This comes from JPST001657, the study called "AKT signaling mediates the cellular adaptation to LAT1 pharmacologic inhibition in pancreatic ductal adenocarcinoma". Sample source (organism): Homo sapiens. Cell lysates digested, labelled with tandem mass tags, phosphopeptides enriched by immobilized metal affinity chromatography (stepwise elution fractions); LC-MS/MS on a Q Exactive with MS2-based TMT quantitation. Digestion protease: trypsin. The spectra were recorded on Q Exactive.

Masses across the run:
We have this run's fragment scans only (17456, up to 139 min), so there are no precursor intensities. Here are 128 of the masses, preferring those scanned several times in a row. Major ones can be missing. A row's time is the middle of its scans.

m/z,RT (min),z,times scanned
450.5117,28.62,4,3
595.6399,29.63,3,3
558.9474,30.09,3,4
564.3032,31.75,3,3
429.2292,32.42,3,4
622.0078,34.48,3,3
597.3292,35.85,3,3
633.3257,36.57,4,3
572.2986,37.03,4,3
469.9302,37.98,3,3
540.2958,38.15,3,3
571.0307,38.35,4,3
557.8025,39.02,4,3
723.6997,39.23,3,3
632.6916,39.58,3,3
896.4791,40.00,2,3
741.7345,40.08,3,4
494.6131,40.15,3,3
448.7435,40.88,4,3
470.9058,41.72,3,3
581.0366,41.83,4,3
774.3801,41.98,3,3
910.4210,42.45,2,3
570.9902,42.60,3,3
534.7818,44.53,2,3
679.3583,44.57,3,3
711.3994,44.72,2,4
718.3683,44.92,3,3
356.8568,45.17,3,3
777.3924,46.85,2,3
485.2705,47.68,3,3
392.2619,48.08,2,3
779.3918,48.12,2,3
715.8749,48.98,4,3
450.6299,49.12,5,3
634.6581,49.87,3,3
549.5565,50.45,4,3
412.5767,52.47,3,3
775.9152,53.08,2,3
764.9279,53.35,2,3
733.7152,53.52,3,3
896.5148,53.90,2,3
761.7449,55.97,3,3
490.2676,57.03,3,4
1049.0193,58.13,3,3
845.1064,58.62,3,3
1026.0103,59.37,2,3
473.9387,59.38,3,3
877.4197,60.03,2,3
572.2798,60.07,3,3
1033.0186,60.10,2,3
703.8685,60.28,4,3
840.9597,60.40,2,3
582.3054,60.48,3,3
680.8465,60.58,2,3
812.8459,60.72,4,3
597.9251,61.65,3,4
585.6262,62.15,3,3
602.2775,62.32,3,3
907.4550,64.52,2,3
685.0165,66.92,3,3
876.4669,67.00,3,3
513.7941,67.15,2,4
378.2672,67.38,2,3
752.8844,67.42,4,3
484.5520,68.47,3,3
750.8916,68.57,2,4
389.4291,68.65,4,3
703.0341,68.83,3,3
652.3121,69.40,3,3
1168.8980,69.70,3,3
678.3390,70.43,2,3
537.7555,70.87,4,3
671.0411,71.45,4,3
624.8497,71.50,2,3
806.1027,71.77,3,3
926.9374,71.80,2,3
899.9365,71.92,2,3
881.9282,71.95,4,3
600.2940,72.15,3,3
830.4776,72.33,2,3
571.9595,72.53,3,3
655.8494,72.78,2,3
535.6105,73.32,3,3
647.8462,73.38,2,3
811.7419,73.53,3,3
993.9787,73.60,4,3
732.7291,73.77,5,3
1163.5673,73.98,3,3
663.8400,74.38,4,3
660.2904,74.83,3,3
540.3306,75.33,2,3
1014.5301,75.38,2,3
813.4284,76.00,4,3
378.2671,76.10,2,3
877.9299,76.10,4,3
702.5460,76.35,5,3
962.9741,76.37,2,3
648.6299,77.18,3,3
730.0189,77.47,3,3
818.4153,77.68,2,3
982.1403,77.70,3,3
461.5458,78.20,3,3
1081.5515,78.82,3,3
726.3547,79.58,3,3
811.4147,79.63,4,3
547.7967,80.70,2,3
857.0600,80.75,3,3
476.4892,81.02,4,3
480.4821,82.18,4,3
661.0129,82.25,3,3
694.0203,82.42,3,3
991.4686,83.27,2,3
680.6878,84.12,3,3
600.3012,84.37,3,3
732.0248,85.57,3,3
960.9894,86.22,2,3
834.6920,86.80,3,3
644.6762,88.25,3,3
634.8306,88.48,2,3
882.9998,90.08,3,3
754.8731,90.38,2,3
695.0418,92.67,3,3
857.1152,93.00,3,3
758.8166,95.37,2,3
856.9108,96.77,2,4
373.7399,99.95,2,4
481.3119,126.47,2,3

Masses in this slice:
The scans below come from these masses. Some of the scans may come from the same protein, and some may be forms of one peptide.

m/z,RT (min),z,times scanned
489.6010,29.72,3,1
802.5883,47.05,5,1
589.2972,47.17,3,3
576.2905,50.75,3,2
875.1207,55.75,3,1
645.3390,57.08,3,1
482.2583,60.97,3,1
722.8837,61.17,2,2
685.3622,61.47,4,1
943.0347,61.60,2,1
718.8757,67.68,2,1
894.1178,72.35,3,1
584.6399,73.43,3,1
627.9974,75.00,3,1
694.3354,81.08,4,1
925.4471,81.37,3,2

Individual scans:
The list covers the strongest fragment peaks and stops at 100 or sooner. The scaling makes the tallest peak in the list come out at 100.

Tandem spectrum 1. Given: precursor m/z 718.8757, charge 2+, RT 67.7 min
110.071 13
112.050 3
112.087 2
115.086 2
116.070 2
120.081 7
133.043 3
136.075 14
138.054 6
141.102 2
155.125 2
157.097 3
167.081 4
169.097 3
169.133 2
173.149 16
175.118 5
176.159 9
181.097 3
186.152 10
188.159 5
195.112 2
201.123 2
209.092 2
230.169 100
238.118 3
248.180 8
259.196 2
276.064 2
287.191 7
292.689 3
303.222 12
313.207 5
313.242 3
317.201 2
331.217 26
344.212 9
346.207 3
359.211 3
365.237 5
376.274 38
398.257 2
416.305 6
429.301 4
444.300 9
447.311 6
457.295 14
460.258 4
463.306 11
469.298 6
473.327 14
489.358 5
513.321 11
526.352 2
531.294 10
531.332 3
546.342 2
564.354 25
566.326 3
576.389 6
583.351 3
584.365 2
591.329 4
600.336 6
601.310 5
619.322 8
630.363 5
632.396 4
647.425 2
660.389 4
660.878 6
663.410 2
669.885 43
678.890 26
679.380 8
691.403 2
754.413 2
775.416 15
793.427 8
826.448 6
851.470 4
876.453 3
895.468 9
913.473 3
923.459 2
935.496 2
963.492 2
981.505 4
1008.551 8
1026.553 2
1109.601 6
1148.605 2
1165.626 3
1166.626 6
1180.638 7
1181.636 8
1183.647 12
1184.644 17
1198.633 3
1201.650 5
Ion assignments: 376.274 [y1 +K(tmt)], 463.306 [y2 +S], 564.354 [y3 +T], 679.380 [y4 +D], 826.448 [y5 +F], 331.217 [b1 +(tmt)-T], 444.300 [b2 +L], 546.342 [y3-H2O], 895.468 [y6-H3PO4], 1008.551 [y7-H3PO4], 513.321 [b3-H3PO4], 660.389 [b4-H3PO4], 775.416 [b5-H3PO4], 963.492 [b7-H3PO4], 303.222 [a1], 416.305 [a2], 669.885 [precursor-H3PO4 2+], 120.081 [F immonium], 230.169 [tag ion]
Interpretation: (tmt)-TLS(ph)FDTSK(tmt), 99%

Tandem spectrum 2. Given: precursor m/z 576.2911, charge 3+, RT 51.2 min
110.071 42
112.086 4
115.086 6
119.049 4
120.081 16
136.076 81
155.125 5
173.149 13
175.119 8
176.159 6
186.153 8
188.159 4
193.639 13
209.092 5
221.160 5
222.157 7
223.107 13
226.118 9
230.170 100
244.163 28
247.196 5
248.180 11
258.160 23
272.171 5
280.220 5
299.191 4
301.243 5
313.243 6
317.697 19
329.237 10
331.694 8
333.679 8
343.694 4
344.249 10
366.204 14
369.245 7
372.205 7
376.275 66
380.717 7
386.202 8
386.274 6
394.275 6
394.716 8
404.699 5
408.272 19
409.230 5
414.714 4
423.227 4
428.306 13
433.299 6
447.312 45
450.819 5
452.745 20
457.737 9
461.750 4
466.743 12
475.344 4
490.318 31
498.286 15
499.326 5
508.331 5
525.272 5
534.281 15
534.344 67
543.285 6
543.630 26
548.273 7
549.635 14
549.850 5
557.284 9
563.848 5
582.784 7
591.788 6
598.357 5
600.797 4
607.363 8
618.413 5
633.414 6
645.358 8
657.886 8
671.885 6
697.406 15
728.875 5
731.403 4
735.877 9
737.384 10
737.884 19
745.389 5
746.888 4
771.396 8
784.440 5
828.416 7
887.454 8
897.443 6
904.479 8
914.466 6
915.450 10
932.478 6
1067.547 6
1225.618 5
Ion assignments: 376.275 [y1 +K(tmt)], 447.312 [y2 +A], 534.344 [y3 +S], 697.406 [y4 +Y], 784.440 [y5 +S], 386.274 [b1 +(tmt)-R], 193.639 [b1 2+], 258.160 [b2 2+ +E], 331.694 [b3 2+ +F], 498.286 [b2-NH3], 645.358 [b3-NH3], 731.403 [b4-H3PO4], 366.204 [b4-H3PO4 2+], 394.716 [b5-H3PO4 2+], 423.227 [b6-H3PO4 2+], 932.478 [b7-H3PO4], 466.743 [b7-H3PO4 2+], 548.273 [b8-H3PO4 2+], 591.788 [b9-H3PO4 2+], 543.630 [precursor-H3PO4 3+], 112.086 [R-NH3 immonium], 120.081 [F immonium], 136.076 [Y immonium], 230.170 [tag ion]
Interpretation: (tmt)-REFS(ph)GGSYSAK(tmt), 99%

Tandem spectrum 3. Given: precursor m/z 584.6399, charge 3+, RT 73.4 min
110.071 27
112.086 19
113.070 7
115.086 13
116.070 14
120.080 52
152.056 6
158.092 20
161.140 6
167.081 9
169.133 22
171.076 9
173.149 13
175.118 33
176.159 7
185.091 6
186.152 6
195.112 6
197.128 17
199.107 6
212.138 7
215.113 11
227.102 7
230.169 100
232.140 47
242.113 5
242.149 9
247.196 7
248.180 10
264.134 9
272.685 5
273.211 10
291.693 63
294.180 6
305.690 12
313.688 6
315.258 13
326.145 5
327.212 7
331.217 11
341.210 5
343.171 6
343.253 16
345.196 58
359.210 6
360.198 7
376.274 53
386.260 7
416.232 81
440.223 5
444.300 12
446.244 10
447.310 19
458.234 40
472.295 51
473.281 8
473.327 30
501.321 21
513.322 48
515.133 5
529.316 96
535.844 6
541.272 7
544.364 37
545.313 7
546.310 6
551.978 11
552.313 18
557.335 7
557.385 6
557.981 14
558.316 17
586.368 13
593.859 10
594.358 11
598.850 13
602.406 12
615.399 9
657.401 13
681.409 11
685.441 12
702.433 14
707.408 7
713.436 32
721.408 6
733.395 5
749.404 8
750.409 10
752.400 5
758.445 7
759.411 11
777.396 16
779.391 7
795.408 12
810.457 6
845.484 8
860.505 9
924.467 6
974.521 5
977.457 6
Ion assignments: 175.118 [y1 +R], 232.140 [y2 +G], 458.234 [y4 +PE], 343.253 [b1 +(tmt)-L], 472.295 [b2 +E], 713.436 [b4 +LQ], 860.505 [b5 +F], 557.335 [b7 2+ +PR], 158.092 [y1-NH3], 215.113 [y2-NH3], 343.171 [y3-H2O], 440.223 [y4-H2O], 541.272 [y5-H3PO4], 598.850 [b8-H3PO4 2+], 315.258 [a1], 444.300 [a2], 557.385 [a3], 685.441 [a4], 551.978 [precursor-H3PO4 3+], 112.086 [R-NH3 immonium], 120.080 [F immonium], 230.169 [tag ion], 552.313 [precursor-H3PO4 3+ M+1]
Interpretation: (tmt)-LELQFPRT(ph)PEGR, 99%

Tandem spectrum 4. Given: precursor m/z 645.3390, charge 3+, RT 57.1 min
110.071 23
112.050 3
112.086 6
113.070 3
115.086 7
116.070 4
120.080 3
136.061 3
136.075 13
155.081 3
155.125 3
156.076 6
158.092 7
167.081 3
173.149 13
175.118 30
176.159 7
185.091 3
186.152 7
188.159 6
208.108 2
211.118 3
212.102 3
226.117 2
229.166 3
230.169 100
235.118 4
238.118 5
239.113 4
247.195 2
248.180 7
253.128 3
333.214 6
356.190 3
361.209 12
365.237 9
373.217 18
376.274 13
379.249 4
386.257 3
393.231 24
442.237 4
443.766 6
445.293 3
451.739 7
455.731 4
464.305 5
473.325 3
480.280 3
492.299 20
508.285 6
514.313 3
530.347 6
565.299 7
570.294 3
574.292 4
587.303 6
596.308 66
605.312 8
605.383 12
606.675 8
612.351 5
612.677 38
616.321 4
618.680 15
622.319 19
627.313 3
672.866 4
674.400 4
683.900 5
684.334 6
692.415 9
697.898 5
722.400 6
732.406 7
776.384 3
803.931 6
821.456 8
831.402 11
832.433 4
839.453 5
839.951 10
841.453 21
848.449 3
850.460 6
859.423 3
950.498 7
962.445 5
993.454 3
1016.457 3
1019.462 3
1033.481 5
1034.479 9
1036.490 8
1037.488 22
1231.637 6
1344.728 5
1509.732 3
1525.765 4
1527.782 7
Ion assignments: no assignments
Interpretation: no confident match

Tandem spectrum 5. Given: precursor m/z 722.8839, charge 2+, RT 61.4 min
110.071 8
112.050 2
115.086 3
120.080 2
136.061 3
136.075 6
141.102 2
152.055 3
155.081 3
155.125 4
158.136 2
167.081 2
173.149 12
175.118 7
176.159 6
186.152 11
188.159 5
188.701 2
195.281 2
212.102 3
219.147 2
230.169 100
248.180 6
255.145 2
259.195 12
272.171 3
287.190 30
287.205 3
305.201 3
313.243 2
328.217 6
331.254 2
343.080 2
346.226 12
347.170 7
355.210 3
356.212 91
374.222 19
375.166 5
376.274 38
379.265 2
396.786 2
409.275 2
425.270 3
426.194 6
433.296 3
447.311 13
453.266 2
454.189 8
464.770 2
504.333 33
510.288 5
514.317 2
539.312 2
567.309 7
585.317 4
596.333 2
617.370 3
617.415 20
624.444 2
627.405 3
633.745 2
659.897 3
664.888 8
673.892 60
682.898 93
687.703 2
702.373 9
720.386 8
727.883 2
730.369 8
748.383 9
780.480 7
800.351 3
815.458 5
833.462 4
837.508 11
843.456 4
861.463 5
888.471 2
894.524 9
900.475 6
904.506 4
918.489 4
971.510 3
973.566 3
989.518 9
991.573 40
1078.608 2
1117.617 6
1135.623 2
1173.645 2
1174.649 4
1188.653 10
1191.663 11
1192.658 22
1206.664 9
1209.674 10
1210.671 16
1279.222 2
Ion assignments: 376.274 [y1 +K(tmt)], 447.311 [y2 +A], 504.333 [y3 +G], 617.415 [y4 +L], 780.480 [y5 +Y], 837.508 [y6 +G], 894.524 [y7 +G], 991.573 [y8 +P], 287.190 [b1 +(tmt)-G], 454.189 [b2 +S(ph)], 356.212 [b2-H3PO4], 453.266 [b3-H3PO4], 510.288 [b4-H3PO4], 567.309 [b5-H3PO4], 730.369 [b6-H3PO4], 843.456 [b7-H3PO4], 900.475 [b8-H3PO4], 971.510 [b9-H3PO4], 259.195 [a1], 426.194 [a2], 673.892 [precursor-H3PO4 2+], 155.081 [internal PG], 212.102 [internal PGG], 375.166 [internal PGGY], 136.075 [Y immonium], 230.169 [tag ion]
Interpretation: (tmt)-GS(ph)PGGYLGAK(tmt), 99%

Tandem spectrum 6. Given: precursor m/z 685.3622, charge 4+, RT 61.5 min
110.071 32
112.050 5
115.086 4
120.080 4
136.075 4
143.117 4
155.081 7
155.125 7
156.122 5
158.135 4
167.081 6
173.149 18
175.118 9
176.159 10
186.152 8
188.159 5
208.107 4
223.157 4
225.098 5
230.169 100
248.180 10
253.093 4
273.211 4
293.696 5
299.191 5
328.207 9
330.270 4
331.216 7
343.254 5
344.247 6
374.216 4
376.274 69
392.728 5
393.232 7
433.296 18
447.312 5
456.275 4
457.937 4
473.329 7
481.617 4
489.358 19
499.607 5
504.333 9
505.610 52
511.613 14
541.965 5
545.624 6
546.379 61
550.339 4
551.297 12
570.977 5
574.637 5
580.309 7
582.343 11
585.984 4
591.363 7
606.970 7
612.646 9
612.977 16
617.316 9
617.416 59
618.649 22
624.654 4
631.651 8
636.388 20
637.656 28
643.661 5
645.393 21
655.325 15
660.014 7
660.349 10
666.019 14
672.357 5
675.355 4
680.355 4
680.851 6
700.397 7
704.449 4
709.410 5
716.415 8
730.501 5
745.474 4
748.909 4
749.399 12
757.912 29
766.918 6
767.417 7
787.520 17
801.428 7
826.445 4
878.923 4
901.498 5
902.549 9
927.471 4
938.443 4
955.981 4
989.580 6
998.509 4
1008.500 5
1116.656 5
Ion assignments: 376.274 [y1 +K(tmt)], 489.358 [y2 +L], 546.379 [y3 +G], 617.416 [y4 +A], 730.501 [y5 +L], 787.520 [y6 +G], 902.549 [y7 +D], 989.580 [y8 +S], 293.696 [b3 2+ +(tmt)-RSL], 456.275 [b2-NH3], 328.207 [b4-H3PO4 2+], 392.728 [b5-H3PO4 2+], 700.397 [b8-H3PO4 2+], 757.912 [b9-H3PO4 2+], 826.445 [b10-H3PO4 2+], 927.471 [b12-H3PO4 2+], 955.981 [b13-H3PO4 2+], 110.071 [H immonium], 230.169 [tag ion]
Interpretation: (tmt)-RSLS(ph)EEK(tmt)EDHSDGLAGLK(tmt), 95%

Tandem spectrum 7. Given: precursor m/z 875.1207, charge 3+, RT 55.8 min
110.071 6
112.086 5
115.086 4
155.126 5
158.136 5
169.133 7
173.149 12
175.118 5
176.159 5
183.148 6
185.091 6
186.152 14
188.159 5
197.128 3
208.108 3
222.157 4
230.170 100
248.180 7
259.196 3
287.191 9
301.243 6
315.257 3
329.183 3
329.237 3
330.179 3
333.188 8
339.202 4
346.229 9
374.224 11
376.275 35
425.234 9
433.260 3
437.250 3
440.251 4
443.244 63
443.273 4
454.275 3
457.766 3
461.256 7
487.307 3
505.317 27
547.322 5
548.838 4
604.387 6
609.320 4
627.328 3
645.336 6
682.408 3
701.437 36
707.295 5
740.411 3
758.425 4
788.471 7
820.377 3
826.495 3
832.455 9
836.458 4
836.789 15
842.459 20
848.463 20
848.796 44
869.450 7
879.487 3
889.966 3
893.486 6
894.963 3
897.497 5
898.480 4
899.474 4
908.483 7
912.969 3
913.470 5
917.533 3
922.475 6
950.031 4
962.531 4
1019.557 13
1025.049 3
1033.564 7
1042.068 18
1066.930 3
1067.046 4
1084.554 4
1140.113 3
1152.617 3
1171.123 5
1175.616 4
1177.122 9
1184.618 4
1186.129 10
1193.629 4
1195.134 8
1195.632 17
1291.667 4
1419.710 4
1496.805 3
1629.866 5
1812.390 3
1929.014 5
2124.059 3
Ion assignments: 376.275 [y1 +K(tmt)], 505.317 [y2 +E], 604.387 [y3 +V], 701.437 [y4 +P], 788.471 [y5 +S], 962.531 [y7 +SS], 1019.557 [y8 +G], 1291.667 [y11 +GSQ], 1629.866 [y14 +PIQ], 893.486 [y15 2+ +R], 950.031 [y16 2+ +I], 1042.068 [y18 2+ +PS], 287.191 [b1 +(tmt)-G], 374.224 [b2 +S], 487.307 [y2-H2O], 1033.564 [y18-NH3 2+], 443.244 [b3-H3PO4], 627.328 [b5-H3PO4], 707.295 [b5-H2O], 740.411 [b6-H3PO4], 820.377 [b6-H2O], 912.969 [b17-H3PO4 2+], 259.196 [a1], 346.229 [a2], 842.459 [precursor-H3PO4 3+], 869.450 [precursor-NH3 3+], 339.202 [internal PIQ], 454.275 [internal PSIR], 112.086 [R-NH3 immonium], 230.170 [tag ion], 913.470 [b17-H3PO4 2+ M+1]
Interpretation: (tmt)-GSS(ph)PSIRPIQGSQGSSSPVEK(tmt), 80%; alternatively (tmt)-GSSPSIRPIQGS(ph)QGSSSPVEK(tmt), 15%
The doubt is over which residue is modified.

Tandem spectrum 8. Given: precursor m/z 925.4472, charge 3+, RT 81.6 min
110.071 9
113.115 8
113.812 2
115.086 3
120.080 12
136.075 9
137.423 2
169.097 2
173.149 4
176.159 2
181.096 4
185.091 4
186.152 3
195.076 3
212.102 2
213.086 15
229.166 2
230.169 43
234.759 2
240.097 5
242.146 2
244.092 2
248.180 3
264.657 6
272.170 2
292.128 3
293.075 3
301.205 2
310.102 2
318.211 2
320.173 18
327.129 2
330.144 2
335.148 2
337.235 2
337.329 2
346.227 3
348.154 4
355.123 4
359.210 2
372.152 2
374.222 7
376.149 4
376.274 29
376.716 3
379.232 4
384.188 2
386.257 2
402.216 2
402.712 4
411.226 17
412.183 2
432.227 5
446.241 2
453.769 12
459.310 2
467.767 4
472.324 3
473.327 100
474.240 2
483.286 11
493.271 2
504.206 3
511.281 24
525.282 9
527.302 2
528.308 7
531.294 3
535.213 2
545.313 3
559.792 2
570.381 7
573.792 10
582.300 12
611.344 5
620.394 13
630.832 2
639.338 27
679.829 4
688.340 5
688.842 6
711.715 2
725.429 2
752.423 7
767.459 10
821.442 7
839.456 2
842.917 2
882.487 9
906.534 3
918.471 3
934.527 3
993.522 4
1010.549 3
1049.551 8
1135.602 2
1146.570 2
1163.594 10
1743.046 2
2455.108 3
Ion assignments: 376.274 [y1 +K(tmt)], 473.327 [y2 +P], 620.394 [y3 +F], 767.459 [y4 +F], 882.487 [y5 +D], 1010.549 [y6 +Q], 374.222 [b2 +(tmt)-GS], 511.281 [b3 +H], 639.338 [b4 +Q], 320.173 [b4 2+], 752.423 [b5 +I], 376.716 [b5 2+], 993.522 [y6-NH3], 493.271 [b3-H2O], 821.442 [b6-H3PO4], 411.226 [b6-H3PO4 2+], 934.527 [b7-H3PO4], 467.767 [b7-H3PO4 2+], 1049.551 [b8-H3PO4], 525.282 [b8-H3PO4 2+], 1163.594 [b9-H3PO4], 582.300 [b9-H3PO4 2+], 630.832 [b10-H3PO4 2+], 688.340 [b11-H3PO4 2+], 346.227 [a2], 483.286 [a3], 611.344 [a4], 185.091 [internal PD-CO], 212.102 [internal NP], 213.086 [internal PD], 244.092 [internal QD], 292.128 [internal YQ], 327.129 [internal DNP], 372.152 [internal QQD], 376.149 [internal PDY], 504.206 [internal PDYQ], 535.213 [internal DYQQ], 110.071 [H immonium], 120.080 [F immonium], 136.075 [Y immonium], 230.169 [tag ion], 688.842 [b11-H3PO4 2+ M+1]
Interpretation: (tmt)-GSHQIS(ph)LDNPDYQQDFFPK(tmt), 99%

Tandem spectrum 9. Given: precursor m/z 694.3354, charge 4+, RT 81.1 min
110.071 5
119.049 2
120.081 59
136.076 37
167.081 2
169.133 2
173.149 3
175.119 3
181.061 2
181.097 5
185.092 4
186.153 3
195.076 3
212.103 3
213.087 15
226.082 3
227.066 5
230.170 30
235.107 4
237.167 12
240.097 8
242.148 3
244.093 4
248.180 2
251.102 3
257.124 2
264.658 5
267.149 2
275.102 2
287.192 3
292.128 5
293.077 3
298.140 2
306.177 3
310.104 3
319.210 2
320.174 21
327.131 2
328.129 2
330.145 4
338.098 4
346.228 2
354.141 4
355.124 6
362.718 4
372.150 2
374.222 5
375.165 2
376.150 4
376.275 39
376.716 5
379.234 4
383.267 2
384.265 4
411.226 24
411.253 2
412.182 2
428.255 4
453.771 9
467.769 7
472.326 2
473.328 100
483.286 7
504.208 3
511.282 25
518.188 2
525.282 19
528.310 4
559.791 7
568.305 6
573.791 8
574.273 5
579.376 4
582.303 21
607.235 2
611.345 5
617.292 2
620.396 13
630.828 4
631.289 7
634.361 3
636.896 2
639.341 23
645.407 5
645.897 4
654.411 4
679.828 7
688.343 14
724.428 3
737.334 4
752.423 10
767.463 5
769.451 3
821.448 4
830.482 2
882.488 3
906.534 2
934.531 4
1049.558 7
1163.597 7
The same neutral mass as scan 8, in a different charge state. The peaks in common include that scan's b4 2+, b5, b5 2+, y1, y2, y3, y4 and y5.
Ion assignments: 376.275 [y1 +K(tmt)], 473.328 [y2 +P], 237.167 [y2 2+], 620.396 [y3 +F], 767.463 [y4 +F], 882.488 [y5 +D], 287.192 [b1 +(tmt)-G], 374.222 [b2 +S], 511.282 [b3 +H], 639.341 [b4 +Q], 320.174 [b4 2+], 752.423 [b5 +I], 376.716 [b5 2+], 574.273 [b8 2+ +S(ph)LD], 631.289 [b9 2+ +N], 737.334 [b11 2+ +PD], 821.448 [b6-H3PO4], 411.226 [b6-H3PO4 2+], 934.531 [b7-H3PO4], 467.769 [b7-H3PO4 2+], 1049.558 [b8-H3PO4], 525.282 [b8-H3PO4 2+], 1163.597 [b9-H3PO4], 582.303 [b9-H3PO4 2+], 630.828 [b10-H3PO4 2+], 688.343 [b11-H3PO4 2+], 346.228 [a2], 483.286 [a3], 611.345 [a4], 724.428 [a5], 185.092 [internal PD-CO], 212.103 [internal NP], 213.087 [internal PD], 242.148 [internal QI], 244.093 [internal QD], 257.124 [internal QQ], 292.128 [internal YQ], 327.131 [internal DNP], 372.150 [internal QQD], 376.150 [internal PDY], 504.208 [internal PDYQ], 110.071 [H immonium], 120.081 [F immonium], 136.076 [Y immonium], 230.170 [tag ion]
Interpretation: (tmt)-GSHQIS(ph)LDNPDYQQDFFPK(tmt), 99%

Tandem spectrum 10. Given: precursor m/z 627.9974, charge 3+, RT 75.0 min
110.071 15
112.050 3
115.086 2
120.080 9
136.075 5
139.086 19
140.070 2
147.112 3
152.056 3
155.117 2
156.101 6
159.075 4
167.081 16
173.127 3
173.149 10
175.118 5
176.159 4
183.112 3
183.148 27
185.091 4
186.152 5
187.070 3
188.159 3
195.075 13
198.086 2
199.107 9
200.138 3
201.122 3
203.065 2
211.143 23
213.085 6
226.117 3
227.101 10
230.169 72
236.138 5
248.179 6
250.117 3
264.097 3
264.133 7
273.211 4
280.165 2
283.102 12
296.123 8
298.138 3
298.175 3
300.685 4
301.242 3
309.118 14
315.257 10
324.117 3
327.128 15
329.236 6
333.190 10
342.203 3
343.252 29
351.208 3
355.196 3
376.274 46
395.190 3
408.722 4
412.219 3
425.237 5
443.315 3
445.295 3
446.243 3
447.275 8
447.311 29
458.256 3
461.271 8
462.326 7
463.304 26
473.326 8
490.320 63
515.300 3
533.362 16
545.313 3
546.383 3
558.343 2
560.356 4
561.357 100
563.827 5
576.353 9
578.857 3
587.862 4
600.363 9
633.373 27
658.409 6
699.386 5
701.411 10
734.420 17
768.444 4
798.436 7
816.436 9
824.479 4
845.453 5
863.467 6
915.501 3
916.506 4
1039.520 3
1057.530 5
Ion assignments: 376.274 [y1 +K(tmt)], 447.311 [y2 +A], 576.353 [y3 +E], 633.373 [y4 +G], 734.420 [y5 +T], 863.467 [y6 +E], 343.252 [b1 +(tmt)-L], 490.320 [b2 +F], 561.357 [b3 +A], 658.409 [b4 +P], 558.343 [y3-H2O], 280.165 [y3-NH3 2+], 845.453 [y6-H2O], 824.479 [b6-H3PO4], 315.257 [a1], 462.326 [a2], 533.362 [a3], 159.075 [internal TG], 187.070 [internal GE], 199.107 [internal PE-CO], 227.101 [internal PE], 120.080 [F immonium], 230.169 [tag ion]
Interpretation: (tmt)-LFAPPS(ph)PETGEAK(tmt), 99%

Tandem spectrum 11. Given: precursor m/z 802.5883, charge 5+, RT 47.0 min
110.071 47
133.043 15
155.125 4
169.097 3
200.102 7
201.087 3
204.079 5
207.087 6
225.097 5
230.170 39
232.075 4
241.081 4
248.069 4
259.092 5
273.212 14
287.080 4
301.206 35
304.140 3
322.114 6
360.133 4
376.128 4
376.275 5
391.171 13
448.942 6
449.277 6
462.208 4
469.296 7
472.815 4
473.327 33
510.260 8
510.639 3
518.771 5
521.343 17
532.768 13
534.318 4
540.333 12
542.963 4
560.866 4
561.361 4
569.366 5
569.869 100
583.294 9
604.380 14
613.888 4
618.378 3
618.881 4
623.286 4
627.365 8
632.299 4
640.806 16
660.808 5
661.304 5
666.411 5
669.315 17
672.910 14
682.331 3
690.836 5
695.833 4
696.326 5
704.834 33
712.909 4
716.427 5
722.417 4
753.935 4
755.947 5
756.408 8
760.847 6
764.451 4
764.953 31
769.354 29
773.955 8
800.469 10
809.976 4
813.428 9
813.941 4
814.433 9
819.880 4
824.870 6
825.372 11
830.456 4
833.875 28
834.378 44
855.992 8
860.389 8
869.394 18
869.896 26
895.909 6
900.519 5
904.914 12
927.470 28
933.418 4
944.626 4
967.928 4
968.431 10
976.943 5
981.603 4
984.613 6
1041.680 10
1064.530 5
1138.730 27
Ion assignments: 376.275 [y1 +K(tmt)], 473.327 [y2 +P], 944.626 [y4 +NK(tmt)], 472.815 [y4 2+], 1041.680 [y5 +P], 521.343 [y5 2+], 1138.730 [y6 +P], 569.869 [y6 2+], 813.941 [y10 2+], 542.963 [y10 3+], 301.206 [b1 +(tmt)-A], 469.296 [b3 +PA], 540.333 [b4 +A], 627.365 [b5 +S], 756.408 [b6 +E], 813.428 [b7 +G], 927.470 [b8 +N], 1064.530 [b9 +H], 532.768 [b9 2+], 583.294 [b10 2+ +T], 640.806 [b11 2+ +D], 669.315 [b12 2+ +G], 704.834 [b13 2+ +A], 769.354 [b14 2+ +E], 833.875 [b15 2+ +E], 869.394 [b16 2+ +A], 904.914 [b17 2+ +A], 933.418 [b18 2+ +G], 976.943 [b19 2+ +S], 561.361 [y6-NH3 2+], 604.380 [y7-H3PO4 2+], 672.910 [y8-H3PO4 2+], 716.427 [y9-H3PO4 2+], 764.953 [y10-H3PO4 2+], 800.469 [y11-H3PO4 2+], 632.299 [b11-NH3 2+], 660.808 [b12-NH3 2+], 695.833 [b13-H2O 2+], 696.326 [b13-NH3 2+], 760.847 [b14-NH3 2+], 824.870 [b15-H2O 2+], 860.389 [b16-H2O 2+], 895.909 [b17-H2O 2+], 967.928 [b19-H2O 2+], 968.431 [b19-NH3 2+], 273.212 [a1], 169.097 [internal PA], 200.102 [internal AQ], 201.087 [internal AE], 204.079 [internal C(cam)A-CO], 207.087 [internal SH-H2O], 225.097 [internal SH], 232.075 [internal C(cam)A], 241.081 [internal EE-H2O], 248.069 [internal SC(cam)], 259.092 [internal EE], 360.133 [internal C(cam)AQ], 376.128 [internal AGSC(cam)], 666.411 [internal PPNK(tmt)], 110.071 [H immonium], 133.043 [C(cam) immonium], 230.170 [tag ion], 661.304 [b12-NH3 2+ M+1], 814.433 [b7 M+1], 825.372 [b15-H2O 2+ M+1], 834.378 [b15 2+ M+1], 869.896 [b16 2+ M+1]
Interpretation: (tmt)-APAASEGNHTDGAEEAAGSC(cam)AQAPSHS(ph)PPNK(tmt)PK(tmt), 98%

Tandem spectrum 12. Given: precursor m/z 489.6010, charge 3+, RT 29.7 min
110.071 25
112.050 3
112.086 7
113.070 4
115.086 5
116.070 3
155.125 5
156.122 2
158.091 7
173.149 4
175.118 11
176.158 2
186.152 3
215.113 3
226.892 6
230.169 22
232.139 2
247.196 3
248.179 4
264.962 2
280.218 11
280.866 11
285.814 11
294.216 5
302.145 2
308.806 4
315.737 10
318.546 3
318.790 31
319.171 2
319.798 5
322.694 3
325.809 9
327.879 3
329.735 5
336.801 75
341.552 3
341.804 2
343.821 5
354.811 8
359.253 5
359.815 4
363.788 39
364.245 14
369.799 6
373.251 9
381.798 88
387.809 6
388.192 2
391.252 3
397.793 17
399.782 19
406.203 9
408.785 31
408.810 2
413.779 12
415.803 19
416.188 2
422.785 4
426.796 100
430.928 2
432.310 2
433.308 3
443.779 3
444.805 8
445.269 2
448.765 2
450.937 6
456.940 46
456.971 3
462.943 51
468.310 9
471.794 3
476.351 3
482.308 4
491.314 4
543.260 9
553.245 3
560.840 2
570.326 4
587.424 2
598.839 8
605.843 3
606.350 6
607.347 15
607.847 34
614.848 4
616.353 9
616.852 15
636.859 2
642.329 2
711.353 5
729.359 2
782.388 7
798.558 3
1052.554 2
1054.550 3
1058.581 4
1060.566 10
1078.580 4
Ion assignments: 175.118 [y1 +R], 232.139 [y2 +G], 319.171 [y3 +S], 406.203 [y4 +S], 543.260 [y5 +H], 642.329 [y6 +V], 587.424 [b1 +(tmt)-K(tmt)], 294.216 [b1 2+], 329.735 [b2 2+ +A], 158.091 [y1-NH3], 215.113 [y2-NH3], 302.145 [y3-NH3], 388.192 [y4-H2O], 711.353 [y7-H3PO4], 782.388 [y8-H3PO4], 364.245 [b3-H3PO4 2+], 413.779 [b4-H3PO4 2+], 482.308 [b5-H3PO4 2+], 456.940 [precursor-H3PO4 3+], 110.071 [H immonium], 112.086 [R-NH3 immonium], 230.169 [tag ion]
Interpretation: (tmt)-K(tmt)AS(ph)VHSSGR, 99%

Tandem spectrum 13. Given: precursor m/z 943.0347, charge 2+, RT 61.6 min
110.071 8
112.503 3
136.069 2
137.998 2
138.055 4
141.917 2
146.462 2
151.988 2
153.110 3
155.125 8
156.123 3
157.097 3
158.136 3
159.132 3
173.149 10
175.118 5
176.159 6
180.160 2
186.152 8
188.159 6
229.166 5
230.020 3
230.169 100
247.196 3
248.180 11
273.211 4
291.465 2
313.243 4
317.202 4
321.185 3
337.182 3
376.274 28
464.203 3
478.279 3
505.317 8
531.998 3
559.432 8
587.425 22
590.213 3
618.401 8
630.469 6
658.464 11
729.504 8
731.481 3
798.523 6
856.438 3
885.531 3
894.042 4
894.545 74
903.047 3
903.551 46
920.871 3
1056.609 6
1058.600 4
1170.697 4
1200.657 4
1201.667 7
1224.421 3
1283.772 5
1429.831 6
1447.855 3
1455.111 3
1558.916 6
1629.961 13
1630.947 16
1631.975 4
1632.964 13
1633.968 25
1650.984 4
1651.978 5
Ion assignments: 376.274 [y1 +K(tmt)], 505.317 [y2 +E], 618.401 [y3 +L], 731.481 [y4 +L], 587.425 [b1 +(tmt)-K(tmt)], 658.464 [b2 +A], 729.504 [b3 +A], 1058.600 [y7-H3PO4], 1200.657 [y9-H3PO4], 798.523 [b4-H3PO4], 1056.609 [b6-H3PO4], 559.432 [a1], 630.469 [a2], 894.042 [precursor-H3PO4 2+], 230.169 [tag ion]
Interpretation: (tmt)-K(tmt)AAS(ph)EELLEK(tmt), 99%

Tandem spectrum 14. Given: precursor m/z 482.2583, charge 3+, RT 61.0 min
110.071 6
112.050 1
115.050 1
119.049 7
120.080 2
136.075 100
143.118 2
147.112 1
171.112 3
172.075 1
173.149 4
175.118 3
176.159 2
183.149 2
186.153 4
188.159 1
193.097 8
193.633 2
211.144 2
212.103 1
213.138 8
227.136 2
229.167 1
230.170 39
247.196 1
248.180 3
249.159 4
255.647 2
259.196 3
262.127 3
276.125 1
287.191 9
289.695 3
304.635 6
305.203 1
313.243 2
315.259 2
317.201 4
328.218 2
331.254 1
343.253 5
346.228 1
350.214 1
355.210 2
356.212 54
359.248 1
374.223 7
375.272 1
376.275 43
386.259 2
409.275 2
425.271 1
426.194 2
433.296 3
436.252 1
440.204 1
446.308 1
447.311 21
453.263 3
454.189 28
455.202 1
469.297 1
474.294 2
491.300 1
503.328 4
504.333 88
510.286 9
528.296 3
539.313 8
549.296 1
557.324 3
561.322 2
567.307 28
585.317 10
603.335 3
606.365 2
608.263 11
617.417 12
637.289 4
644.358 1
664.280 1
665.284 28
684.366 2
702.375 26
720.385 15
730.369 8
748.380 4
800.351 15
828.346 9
The same neutral mass as scan 5, in a different charge state and at about the same time. Recurring here: that scan's b1, b2, y1, y2, y3 and y4.
Ion assignments: 376.275 [y1 +K(tmt)], 447.311 [y2 +A], 504.333 [y3 +G], 617.417 [y4 +L], 287.191 [b1 +(tmt)-G], 454.189 [b2 +S(ph)], 608.263 [b4 +PG], 665.284 [b5 +G], 828.346 [b6 +Y], 359.248 [y1-NH3], 356.212 [b2-H3PO4], 453.263 [b3-H3PO4], 510.286 [b4-H3PO4], 567.307 [b5-H3PO4], 730.369 [b6-H3PO4], 259.196 [a1], 426.194 [a2], 637.289 [a5], 800.351 [a6], 115.050 [internal GG], 143.118 [internal LG-CO], 171.112 [internal LG], 212.103 [internal PGG], 136.075 [Y immonium], 230.170 [tag ion]
Interpretation: (tmt)-GS(ph)PGGYLGAK(tmt), 99%

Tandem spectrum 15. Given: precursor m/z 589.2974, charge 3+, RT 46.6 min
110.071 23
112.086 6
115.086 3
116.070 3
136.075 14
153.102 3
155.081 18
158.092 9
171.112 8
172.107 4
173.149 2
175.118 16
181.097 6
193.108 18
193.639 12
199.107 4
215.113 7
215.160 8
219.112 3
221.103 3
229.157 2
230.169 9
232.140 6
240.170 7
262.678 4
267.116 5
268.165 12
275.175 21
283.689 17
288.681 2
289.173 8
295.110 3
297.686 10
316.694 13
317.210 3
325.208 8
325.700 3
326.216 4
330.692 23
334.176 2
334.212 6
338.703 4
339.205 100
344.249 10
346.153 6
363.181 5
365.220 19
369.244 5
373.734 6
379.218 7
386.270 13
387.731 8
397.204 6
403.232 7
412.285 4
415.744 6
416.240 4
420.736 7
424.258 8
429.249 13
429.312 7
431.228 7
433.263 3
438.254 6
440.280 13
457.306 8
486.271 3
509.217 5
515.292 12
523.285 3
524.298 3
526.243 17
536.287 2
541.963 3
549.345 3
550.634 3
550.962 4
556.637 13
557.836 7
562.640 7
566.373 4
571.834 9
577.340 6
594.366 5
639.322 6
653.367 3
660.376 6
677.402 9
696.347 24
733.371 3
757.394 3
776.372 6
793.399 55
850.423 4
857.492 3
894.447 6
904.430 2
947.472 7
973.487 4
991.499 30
Ion assignments: no assignments
Interpretation: none found

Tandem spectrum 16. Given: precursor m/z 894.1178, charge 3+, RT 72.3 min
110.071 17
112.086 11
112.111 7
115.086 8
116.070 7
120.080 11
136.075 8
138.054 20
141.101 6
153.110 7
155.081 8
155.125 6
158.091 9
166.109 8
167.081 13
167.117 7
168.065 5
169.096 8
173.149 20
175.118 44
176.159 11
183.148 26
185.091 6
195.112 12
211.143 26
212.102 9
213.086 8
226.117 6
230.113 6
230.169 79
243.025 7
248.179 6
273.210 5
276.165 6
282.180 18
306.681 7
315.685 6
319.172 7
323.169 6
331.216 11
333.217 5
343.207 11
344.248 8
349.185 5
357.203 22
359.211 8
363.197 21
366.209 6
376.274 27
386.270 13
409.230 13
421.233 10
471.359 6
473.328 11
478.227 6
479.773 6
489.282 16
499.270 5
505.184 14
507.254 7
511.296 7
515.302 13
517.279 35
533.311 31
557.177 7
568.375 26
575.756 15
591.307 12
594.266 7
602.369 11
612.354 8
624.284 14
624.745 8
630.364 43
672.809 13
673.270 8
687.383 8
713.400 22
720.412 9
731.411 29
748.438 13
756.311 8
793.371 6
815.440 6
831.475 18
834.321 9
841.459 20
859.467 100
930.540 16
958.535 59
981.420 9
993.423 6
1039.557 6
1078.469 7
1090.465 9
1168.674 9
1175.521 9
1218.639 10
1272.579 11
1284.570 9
Ion assignments: no assignments
Interpretation: none found

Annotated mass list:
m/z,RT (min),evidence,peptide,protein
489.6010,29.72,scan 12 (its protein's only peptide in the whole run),(tmt)-K(tmt)AS(ph)VHSSGR,SUPT16H (rests on one peptide)
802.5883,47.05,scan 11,(tmt)-APAASEGNHTDGAEEAAGSC(cam)AQAPSHS(ph)PPNK(tmt)PK(tmt),BAP1
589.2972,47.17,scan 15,unknown,-
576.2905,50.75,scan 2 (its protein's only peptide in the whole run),(tmt)-REFS(ph)GGSYSAK(tmt),CDC42BPA (rests on one peptide)
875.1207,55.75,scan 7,(tmt)-GSS(ph)PSIRPIQGSQGSSSPVEK(tmt) (site uncertain),BAP1
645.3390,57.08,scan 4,unknown,-
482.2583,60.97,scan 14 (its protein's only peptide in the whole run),(tmt)-GS(ph)PGGYLGAK(tmt),NMT2 (rests on one peptide)
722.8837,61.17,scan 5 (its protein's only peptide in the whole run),(tmt)-GS(ph)PGGYLGAK(tmt),NMT2 (rests on one peptide)
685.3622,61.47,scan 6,(tmt)-RSLS(ph)EEK(tmt)EDHSDGLAGLK(tmt),MAST2
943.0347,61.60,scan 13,(tmt)-K(tmt)AAS(ph)EELLEK(tmt),FGD6
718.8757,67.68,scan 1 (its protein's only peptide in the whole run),(tmt)-TLS(ph)FDTSK(tmt),RAB11FIP2 (rests on one peptide)
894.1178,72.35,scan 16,unknown,-
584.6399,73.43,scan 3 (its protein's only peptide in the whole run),(tmt)-LELQFPRT(ph)PEGR,NES (rests on one peptide)
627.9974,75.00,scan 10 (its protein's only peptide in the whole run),(tmt)-LFAPPS(ph)PETGEAK(tmt),PRDM8 (rests on one peptide)
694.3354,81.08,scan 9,(tmt)-GSHQIS(ph)LDNPDYQQDFFPK(tmt),EGFR
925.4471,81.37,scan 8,(tmt)-GSHQIS(ph)LDNPDYQQDFFPK(tmt),EGFR

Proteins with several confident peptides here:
- Scans 7 and 11: 2 peptides of Ubiquitin carboxyl-terminal hydrolase BAP1 (BAP1, Q92560). These scans cover residues 301-333 and 581-601 of its 729 residues.